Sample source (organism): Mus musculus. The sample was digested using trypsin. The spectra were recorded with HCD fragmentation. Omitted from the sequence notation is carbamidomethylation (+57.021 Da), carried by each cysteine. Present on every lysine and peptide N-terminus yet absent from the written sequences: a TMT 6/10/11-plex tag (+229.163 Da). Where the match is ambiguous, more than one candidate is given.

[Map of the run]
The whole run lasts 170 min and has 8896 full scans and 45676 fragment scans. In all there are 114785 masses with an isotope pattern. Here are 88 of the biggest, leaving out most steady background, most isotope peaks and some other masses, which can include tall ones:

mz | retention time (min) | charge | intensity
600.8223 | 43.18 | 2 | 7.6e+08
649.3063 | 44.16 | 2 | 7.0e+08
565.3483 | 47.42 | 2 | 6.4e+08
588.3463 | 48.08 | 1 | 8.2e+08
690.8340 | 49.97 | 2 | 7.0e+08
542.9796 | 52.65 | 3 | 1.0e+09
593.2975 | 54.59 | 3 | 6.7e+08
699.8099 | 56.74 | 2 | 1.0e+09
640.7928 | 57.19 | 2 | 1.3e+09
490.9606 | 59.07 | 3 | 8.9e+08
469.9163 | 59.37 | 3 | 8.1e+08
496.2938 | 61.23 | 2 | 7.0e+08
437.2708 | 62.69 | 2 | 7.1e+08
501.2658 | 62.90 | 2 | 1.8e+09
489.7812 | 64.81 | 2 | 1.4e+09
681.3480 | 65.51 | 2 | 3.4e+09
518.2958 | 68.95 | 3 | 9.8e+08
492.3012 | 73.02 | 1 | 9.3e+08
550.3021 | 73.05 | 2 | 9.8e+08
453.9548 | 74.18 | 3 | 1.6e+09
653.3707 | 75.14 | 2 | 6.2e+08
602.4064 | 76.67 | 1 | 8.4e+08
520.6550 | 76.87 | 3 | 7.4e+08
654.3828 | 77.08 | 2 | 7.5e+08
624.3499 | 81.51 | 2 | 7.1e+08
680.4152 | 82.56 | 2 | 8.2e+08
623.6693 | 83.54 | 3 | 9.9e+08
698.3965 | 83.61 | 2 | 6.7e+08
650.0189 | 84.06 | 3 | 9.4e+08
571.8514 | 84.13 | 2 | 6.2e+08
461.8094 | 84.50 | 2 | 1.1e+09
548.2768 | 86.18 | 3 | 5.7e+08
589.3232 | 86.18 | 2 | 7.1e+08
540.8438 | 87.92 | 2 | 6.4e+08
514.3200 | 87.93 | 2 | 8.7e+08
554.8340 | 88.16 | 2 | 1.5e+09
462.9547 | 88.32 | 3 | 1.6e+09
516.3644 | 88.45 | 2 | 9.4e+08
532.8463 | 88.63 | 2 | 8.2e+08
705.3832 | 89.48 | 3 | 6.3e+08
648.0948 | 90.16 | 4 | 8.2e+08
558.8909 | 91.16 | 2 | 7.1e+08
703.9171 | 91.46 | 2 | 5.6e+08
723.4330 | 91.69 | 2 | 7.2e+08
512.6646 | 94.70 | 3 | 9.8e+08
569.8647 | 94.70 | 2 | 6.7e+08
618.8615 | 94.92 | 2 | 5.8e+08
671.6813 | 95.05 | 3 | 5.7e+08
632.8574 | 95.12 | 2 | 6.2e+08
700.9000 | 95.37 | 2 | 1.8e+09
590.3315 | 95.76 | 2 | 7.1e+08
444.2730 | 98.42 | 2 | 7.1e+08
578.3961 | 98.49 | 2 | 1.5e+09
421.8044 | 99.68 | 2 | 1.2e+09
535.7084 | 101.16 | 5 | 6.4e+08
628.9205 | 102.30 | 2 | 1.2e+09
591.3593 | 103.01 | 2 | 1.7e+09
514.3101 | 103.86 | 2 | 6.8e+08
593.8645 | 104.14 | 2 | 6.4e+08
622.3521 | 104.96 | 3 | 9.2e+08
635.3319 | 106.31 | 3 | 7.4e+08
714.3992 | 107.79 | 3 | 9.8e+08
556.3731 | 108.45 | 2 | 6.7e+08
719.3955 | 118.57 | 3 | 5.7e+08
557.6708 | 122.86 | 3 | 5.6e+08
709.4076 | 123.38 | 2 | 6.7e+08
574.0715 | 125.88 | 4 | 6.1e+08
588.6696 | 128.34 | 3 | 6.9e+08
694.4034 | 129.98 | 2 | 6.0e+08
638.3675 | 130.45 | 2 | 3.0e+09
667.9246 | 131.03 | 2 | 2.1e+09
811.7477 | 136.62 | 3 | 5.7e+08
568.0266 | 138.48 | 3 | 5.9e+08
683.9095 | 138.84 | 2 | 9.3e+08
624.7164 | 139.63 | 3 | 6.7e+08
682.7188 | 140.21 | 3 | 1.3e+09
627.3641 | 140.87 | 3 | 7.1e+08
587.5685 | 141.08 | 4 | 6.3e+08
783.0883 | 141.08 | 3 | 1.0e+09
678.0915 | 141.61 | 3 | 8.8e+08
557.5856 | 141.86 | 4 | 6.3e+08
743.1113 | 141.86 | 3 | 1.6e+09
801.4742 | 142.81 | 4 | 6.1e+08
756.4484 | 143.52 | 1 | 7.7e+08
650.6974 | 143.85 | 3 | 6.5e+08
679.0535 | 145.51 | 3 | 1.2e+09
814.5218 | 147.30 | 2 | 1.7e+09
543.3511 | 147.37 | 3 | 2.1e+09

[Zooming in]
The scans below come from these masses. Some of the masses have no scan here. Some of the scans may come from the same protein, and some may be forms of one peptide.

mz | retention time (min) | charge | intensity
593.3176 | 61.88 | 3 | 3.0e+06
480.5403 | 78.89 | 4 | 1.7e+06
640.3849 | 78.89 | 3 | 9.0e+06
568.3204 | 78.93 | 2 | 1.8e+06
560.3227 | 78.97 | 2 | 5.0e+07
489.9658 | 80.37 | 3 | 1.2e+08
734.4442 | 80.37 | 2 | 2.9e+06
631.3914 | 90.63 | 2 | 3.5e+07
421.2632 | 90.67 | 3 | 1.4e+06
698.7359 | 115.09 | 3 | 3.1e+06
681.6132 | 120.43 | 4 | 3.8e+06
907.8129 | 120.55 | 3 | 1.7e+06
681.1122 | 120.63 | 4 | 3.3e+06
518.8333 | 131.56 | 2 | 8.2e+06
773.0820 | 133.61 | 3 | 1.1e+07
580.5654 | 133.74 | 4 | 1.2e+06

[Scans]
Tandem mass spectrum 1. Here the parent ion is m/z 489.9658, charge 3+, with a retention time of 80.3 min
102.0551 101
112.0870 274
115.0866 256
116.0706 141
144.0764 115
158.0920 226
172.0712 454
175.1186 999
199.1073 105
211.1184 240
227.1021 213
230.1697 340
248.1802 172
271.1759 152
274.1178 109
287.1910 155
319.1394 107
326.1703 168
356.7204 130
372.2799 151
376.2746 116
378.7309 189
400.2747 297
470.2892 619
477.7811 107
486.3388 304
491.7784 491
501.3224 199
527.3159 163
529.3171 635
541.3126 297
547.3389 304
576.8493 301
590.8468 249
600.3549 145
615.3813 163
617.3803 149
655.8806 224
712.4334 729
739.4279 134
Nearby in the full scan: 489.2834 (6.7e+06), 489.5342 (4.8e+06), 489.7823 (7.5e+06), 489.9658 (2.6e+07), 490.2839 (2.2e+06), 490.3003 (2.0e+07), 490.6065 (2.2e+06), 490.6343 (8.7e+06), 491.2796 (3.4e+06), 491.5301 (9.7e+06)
Hits:
  GLEARPEVVLR (secure, 99%)
Protein: Cadherin-3 (Cdh3, P10287)
Annotated peaks: 175.1186 [y1] | 486.3388 [y4] | 615.3813 [y5] | 712.4334 [y6] | 356.7204 [y6²⁺] | 470.2892 [y8²⁺] | 287.1910 [b1] | 400.2747 [b2] | 529.3171 [b3] | 600.3549 [b4] | 378.7309 [b5²⁺] | 491.7784 [b7²⁺] | 541.3126 [b8²⁺] | 590.8468 [b9²⁺] | 158.0920 [y1-NH3] | 271.1759 [y2-NH3] | 739.4279 [b5-NH3] | 372.2799 [a2] | 501.3224 [a3] | 199.1073 [internal-PE-CO] | 227.1021 [internal-PE] | 326.1703 [internal-PEV] | 102.0551 [immonium E] | 112.0870 [immonium R-NH3] | 230.1697 [intact tag]

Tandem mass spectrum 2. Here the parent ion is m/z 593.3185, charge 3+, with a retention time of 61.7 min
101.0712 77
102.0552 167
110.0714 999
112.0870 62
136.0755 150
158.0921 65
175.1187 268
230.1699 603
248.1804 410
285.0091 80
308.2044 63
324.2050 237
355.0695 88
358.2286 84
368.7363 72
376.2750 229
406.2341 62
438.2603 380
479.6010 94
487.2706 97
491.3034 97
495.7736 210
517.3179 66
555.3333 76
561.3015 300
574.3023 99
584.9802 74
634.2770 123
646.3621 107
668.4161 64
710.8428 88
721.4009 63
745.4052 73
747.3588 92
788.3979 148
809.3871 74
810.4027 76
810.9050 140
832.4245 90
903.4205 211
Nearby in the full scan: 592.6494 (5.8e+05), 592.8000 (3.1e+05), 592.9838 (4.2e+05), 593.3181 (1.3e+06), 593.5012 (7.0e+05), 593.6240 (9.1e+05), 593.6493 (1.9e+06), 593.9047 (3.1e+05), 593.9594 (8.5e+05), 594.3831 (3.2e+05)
Hits:
  QESVDDLDRDK (probable, 90%)
Protein: Microtubule-associated serine/threonine-protein kinase 4 (Mast4, Q811L6)
Annotated peaks: 376.2750 [y1] | 491.3034 [y2] | 324.2050 [y3²⁺] | 438.2603 [y5²⁺] | 495.7736 [y6²⁺] | 358.2286 [b1] | 487.2706 [b2] | 574.3023 [b3] | 788.3979 [b5] | 903.4205 [b6] | 745.4052 [y4-NH3] | 101.0712 [immonium Q] | 102.0552 [immonium E] | 112.0870 [immonium R-NH3] | 230.1699 [intact tag]

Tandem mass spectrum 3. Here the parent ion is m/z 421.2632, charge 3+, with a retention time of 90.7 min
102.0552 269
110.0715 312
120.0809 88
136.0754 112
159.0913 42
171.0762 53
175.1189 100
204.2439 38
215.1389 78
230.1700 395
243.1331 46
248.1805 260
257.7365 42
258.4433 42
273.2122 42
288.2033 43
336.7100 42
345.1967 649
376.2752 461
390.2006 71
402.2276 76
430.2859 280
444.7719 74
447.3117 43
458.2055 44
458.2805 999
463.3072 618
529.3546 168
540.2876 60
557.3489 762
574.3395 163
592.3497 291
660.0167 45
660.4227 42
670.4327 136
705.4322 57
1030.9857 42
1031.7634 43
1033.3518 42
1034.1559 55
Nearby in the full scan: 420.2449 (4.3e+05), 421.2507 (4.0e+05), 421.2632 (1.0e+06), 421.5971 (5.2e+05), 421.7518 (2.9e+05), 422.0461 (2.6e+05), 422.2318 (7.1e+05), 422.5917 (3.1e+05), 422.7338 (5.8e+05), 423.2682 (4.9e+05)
Hits:
  DLVLESK (secure, 99%)
Protein: Protein phosphatase 1 regulatory subunit 12C (Ppp1r12c, Q3UMT1)
Annotated peaks: 376.2752 [y1] | 463.3072 [y2] | 592.3497 [y3] | 705.4322 [y4] | 345.1967 [b1] | 458.2805 [b2] | 557.3489 [b3] | 670.4327 [b4] | 574.3395 [y3-H2O] | 430.2859 [a2] | 529.3546 [a3] | 215.1389 [internal-LE-CO] | 243.1331 [internal-LE] | 102.0552 [immonium E] | 230.1700 [intact tag]

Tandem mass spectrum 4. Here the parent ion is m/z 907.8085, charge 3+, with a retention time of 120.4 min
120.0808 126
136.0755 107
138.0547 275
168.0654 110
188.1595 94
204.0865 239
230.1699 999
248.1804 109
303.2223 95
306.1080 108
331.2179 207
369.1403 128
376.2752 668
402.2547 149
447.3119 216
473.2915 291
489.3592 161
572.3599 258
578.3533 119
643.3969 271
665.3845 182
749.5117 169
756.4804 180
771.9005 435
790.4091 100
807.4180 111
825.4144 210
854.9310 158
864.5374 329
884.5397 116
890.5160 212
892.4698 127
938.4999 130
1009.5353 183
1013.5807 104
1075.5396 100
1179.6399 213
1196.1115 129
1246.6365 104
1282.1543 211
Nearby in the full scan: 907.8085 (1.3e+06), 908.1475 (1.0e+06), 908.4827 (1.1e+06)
Hits:
  TAAVALQEEREDAVALCSMAK (probable, 90%)
Protein: Isobutyryl-CoA dehydrogenase, mitochondrial (Acad8, Q9D7B6)
Annotated peaks: 376.2752 [y1] | 447.3119 [y2] | 578.3533 [y3] | 665.3845 [y4] | 825.4144 [y5] | 938.4999 [y6] | 1009.5353 [y7] | 1179.6399 [y9] | 790.4091 [y12²⁺] | 854.9310 [y13²⁺] | 1075.5396 [y17²⁺] | 1196.1115 [y20²⁺] | 331.2179 [b1] | 402.2547 [b2] | 473.2915 [b3] | 572.3599 [b4] | 643.3969 [b5] | 756.4804 [b6] | 884.5397 [b7] | 1013.5807 [b8] | 771.9005 [b12²⁺] | 807.4180 [b13²⁺] | 892.4698 [b15²⁺] | 303.2223 [a1] | 230.1699 [intact tag]

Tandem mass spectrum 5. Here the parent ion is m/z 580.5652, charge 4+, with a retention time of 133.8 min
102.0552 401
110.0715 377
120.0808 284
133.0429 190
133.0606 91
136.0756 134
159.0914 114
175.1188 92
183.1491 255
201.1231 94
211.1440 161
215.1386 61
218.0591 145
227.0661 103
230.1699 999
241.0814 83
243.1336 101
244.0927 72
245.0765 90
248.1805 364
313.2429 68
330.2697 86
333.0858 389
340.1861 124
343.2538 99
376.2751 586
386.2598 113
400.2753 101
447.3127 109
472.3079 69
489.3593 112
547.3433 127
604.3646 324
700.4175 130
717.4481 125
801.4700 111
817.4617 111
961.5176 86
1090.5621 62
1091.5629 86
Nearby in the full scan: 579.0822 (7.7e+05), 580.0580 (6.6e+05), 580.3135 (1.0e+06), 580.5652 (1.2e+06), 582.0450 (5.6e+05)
Hits:
  LGFGLEDEPLEAPTKEN as its M+2 isotope (secure, 99%)
Protein: Erlin-2 (Erlin2, Q8BFZ9)
Annotated peaks: 133.0606 [y1] | 817.4617 [y5] | 343.2538 [b1] | 400.2753 [b2] | 547.3433 [b3] | 604.3646 [b4] | 717.4481 [b5] | 961.5176 [b7] | 1090.5621 [b8] | 244.0927 [y2-H2O] | 245.0765 [y2-NH3] | 340.1861 [internal-EPL] | 102.0552 [immonium E] | 120.0808 [immonium F] | 230.1699 [intact tag] | 1091.5629 [b8 13C]

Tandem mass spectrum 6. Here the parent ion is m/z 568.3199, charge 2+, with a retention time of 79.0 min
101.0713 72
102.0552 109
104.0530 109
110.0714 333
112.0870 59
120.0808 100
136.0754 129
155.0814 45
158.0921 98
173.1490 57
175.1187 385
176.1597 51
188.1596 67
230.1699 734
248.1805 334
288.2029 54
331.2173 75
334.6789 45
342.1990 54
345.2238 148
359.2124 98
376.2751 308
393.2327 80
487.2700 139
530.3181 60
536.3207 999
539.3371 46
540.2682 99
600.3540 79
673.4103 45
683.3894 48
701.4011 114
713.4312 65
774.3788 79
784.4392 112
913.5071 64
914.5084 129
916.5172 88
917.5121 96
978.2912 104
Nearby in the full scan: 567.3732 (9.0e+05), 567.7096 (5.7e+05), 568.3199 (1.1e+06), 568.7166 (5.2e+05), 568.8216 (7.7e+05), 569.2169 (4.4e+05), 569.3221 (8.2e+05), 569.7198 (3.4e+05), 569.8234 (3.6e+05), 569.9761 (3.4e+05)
Hits:
  EQLTM[+15.9949]IR (secure, 99%)
Protein: Cadherin-3 (Cdh3, P10287)
Annotated peaks: 175.1187 [y1] | 288.2029 [y2] | 359.2124 [b1] | 487.2700 [b2] | 600.3540 [b3] | 701.4011 [b4] | 158.0921 [y1-NH3] | 713.4312 [y6-CH4SO] | 683.3894 [b4-H2O] | 784.4392 [b5-CH4SO] | 331.2173 [a1] | 673.4103 [a4] | 536.3207 [precursor-CH4SO²⁺] | 101.0713 [immonium Q] | 102.0552 [immonium E] | 104.0530 [immonium M] | 112.0870 [immonium R-NH3] | 230.1699 [intact tag]

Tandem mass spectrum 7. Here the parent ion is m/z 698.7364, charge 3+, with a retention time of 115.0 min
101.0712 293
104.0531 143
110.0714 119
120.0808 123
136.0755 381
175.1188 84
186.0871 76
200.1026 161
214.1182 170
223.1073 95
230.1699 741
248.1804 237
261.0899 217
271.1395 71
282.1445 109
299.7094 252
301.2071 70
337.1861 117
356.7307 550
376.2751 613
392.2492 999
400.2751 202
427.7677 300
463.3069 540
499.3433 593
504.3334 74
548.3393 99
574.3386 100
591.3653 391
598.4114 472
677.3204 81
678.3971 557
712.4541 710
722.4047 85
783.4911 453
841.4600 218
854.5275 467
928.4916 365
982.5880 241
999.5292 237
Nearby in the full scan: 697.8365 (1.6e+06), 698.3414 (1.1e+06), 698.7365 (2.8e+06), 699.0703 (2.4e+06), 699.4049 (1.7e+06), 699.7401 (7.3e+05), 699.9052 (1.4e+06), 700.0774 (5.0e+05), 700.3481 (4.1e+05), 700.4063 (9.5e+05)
Hits:
  AVVVNAAQLASYSQSK (secure, 99%)
Protein: Mitochondrial 2-oxoglutarate/malate carrier protein (Slc25a11, Q9CR62)
Annotated peaks: 376.2751 [y1] | 463.3069 [y2] | 591.3653 [y3] | 678.3971 [y4] | 841.4600 [y5] | 928.4916 [y6] | 999.5292 [y7] | 301.2071 [b1] | 400.2751 [b2] | 499.3433 [b3] | 598.4114 [b4] | 712.4541 [b5] | 783.4911 [b6] | 854.5275 [b7] | 982.5880 [b8] | 574.3386 [y3-NH3] | 186.0871 [internal-NA] | 200.1026 [internal-AQ] | 214.1182 [internal-VN] | 271.1395 [internal-AAQ] | 101.0712 [immonium Q] | 136.0755 [immonium Y] | 230.1699 [intact tag]

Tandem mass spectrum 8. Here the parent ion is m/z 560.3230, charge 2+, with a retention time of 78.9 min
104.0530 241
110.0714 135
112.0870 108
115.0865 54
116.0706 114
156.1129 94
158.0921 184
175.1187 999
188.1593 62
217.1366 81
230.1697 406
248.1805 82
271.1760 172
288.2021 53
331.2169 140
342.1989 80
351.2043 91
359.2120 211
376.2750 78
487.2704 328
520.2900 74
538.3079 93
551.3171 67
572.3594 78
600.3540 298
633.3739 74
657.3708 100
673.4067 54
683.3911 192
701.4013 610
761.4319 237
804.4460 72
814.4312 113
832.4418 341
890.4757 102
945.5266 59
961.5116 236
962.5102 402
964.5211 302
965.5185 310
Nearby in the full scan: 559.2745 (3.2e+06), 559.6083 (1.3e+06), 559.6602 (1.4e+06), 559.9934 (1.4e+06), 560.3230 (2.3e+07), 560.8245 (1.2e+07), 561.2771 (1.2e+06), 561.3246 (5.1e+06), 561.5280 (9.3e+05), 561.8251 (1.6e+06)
Relative to scan 6, this peptide measures about 15.99 Da lighter. Shared peaks include scan 6's b1, b2, b3, b4, y1 and y2.
Hits:
  EQLTMIR (secure, 99%)
Protein: Cadherin-3 (Cdh3, P10287)
Annotated peaks: 175.1187 [y1] | 288.2021 [y2] | 520.2900 [y4] | 633.3739 [y5] | 761.4319 [y6] | 359.2120 [b1] | 487.2704 [b2] | 600.3540 [b3] | 701.4013 [b4] | 832.4418 [b5] | 945.5266 [b6] | 158.0921 [y1-NH3] | 271.1760 [y2-NH3] | 683.3911 [b4-H2O] | 814.4312 [b5-H2O] | 331.2169 [a1] | 572.3594 [a3] | 673.4067 [a4] | 804.4460 [a5] | 551.3171 [precursor-H2O²⁺] | 104.0530 [immonium M] | 112.0870 [immonium R-NH3] | 230.1697 [intact tag]

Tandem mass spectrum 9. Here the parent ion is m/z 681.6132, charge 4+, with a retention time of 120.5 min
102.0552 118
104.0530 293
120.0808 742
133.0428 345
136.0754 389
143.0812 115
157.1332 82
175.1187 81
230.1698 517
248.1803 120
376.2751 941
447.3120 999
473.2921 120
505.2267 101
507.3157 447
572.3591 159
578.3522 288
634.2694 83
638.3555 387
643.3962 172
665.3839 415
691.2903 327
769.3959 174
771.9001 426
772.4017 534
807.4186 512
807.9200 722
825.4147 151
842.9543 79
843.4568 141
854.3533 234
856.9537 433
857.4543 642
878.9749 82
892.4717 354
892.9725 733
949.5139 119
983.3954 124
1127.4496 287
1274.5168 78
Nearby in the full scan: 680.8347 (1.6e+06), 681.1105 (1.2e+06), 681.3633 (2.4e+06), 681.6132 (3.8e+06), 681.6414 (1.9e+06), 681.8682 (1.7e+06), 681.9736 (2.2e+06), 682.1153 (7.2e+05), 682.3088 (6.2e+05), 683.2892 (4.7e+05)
Hits:
  TAAVALQEEREDAVALCSMAK as its M+2 isotope (secure, 99%)
Protein: Isobutyryl-CoA dehydrogenase, mitochondrial (Acad8, Q9D7B6)
Annotated peaks: 376.2751 [y1] | 447.3120 [y2] | 578.3522 [y3] | 665.3839 [y4] | 825.4147 [y5] | 473.2921 [b3] | 572.3591 [b4] | 643.3962 [b5] | 771.9001 [b12²⁺] | 807.4186 [b13²⁺] | 856.9537 [b14²⁺] | 892.4717 [b15²⁺] | 143.0812 [internal-AA] | 102.0552 [immonium E] | 104.0530 [immonium M] | 133.0428 [immonium C(cam)] | 230.1698 [intact tag] | 772.4017 [b12²⁺ 13C] | 807.9200 [b13²⁺ 13C] | 857.4543 [b14²⁺ 13C] | 892.9725 [b15²⁺ 13C]

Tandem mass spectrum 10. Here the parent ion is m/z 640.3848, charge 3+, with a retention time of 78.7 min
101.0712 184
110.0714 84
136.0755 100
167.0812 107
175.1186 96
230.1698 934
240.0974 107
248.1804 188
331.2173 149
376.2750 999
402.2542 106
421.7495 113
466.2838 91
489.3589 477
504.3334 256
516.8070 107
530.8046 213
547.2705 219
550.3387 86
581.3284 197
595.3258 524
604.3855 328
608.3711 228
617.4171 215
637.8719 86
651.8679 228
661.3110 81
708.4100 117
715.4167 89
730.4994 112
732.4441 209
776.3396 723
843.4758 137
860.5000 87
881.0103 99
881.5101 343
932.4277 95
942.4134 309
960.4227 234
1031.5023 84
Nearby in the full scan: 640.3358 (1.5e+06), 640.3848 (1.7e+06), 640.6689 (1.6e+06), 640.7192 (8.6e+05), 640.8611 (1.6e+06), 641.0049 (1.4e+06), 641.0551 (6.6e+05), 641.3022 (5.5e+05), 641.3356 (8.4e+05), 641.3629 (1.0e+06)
Hits:
  SKEQEELLQK (secure, 99%)
Protein: Oxidized low-density lipoprotein receptor 1 (Olr1, Q9EQ09)
Annotated peaks: 376.2750 [y1] | 504.3334 [y2] | 617.4171 [y3] | 730.4994 [y4] | 402.2542 [b3²⁺] | 466.2838 [b4²⁺] | 530.8046 [b5²⁺] | 595.3258 [b6²⁺] | 651.8679 [b7²⁺] | 708.4100 [b8²⁺] | 101.0712 [immonium Q] | 230.1698 [intact tag]

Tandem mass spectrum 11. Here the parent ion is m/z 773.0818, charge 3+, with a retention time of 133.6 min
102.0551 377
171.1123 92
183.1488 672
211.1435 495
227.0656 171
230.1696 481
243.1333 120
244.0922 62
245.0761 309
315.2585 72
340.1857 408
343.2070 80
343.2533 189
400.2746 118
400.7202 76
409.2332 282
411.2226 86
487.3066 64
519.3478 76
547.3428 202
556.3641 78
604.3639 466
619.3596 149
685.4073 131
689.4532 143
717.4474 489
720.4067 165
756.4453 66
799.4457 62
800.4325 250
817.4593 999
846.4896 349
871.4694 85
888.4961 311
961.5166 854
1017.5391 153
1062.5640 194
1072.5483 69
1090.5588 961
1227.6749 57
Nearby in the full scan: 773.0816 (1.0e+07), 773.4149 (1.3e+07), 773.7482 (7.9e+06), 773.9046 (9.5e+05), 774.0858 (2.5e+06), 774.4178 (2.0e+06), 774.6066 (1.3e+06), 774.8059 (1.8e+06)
Hits:
  LGFGLEDEPLEAPTKEN (secure, 99%)
Protein: Erlin-2 (Erlin2, Q8BFZ9)
Annotated peaks: 619.3596 [y3] | 720.4067 [y4] | 817.4593 [y5] | 409.2332 [y5²⁺] | 888.4961 [y6] | 1017.5391 [y7] | 1227.6749 [y9] | 343.2533 [b1] | 400.2746 [b2] | 547.3428 [b3] | 604.3639 [b4] | 717.4474 [b5] | 846.4896 [b6] | 961.5166 [b7] | 1090.5588 [b8] | 244.0922 [y2-H2O] | 245.0761 [y2-NH3] | 799.4457 [y5-H2O] | 800.4325 [y5-NH3] | 400.7202 [y5-NH3²⁺] | 871.4694 [y6-NH3] | 1072.5483 [b8-H2O] | 315.2585 [a1] | 519.3478 [a3] | 689.4532 [a5] | 1062.5640 [a8] | 171.1123 [internal-GL] | 183.1488 [internal-PL-CO] | 211.1435 [internal-PL] | 243.1333 [internal-LE] | 340.1857 [internal-EPL] | 411.2226 [internal-PLEA] | 487.3066 [internal-KE] | 556.3641 [internal-PTK] | 685.4073 [internal-PTKE] | 102.0551 [immonium E] | 230.1696 [intact tag]

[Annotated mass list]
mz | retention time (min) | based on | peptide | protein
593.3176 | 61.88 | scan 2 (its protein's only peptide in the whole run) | QESVDDLDRDK | Mast4 (rests on one peptide)
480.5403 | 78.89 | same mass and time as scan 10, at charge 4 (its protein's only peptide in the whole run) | SKEQEELLQK | Olr1 (rests on one peptide)
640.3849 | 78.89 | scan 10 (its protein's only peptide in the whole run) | SKEQEELLQK | Olr1 (rests on one peptide)
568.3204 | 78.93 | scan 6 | EQLTM[+15.9949]IR | Cdh3
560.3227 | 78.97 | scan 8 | EQLTMIR | Cdh3
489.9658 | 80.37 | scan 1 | GLEARPEVVLR | Cdh3
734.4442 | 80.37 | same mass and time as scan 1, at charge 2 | GLEARPEVVLR | Cdh3
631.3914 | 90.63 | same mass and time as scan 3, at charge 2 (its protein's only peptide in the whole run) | DLVLESK | Ppp1r12c (rests on one peptide)
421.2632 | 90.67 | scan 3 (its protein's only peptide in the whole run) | DLVLESK | Ppp1r12c (rests on one peptide)
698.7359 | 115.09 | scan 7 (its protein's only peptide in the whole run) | AVVVNAAQLASYSQSK | Slc25a11 (rests on one peptide)
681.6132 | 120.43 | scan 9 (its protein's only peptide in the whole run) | TAAVALQEEREDAVALCSMAK as its M+2 isotope | Acad8 (rests on one peptide)
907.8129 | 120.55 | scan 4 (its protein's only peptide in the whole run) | TAAVALQEEREDAVALCSMAK | Acad8 (rests on one peptide)
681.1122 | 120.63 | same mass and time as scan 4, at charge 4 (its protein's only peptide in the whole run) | TAAVALQEEREDAVALCSMAK | Acad8 (rests on one peptide)
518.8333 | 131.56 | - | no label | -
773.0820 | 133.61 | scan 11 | LGFGLEDEPLEAPTKEN | Erlin2
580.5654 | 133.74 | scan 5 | LGFGLEDEPLEAPTKEN as its M+2 isotope | Erlin2

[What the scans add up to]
- Scans 1, 6 and 8: 2 peptides of Cadherin-3 (Cdh3, P10287). These scans cover residues 620-626 and 714-724 of its 822 residues.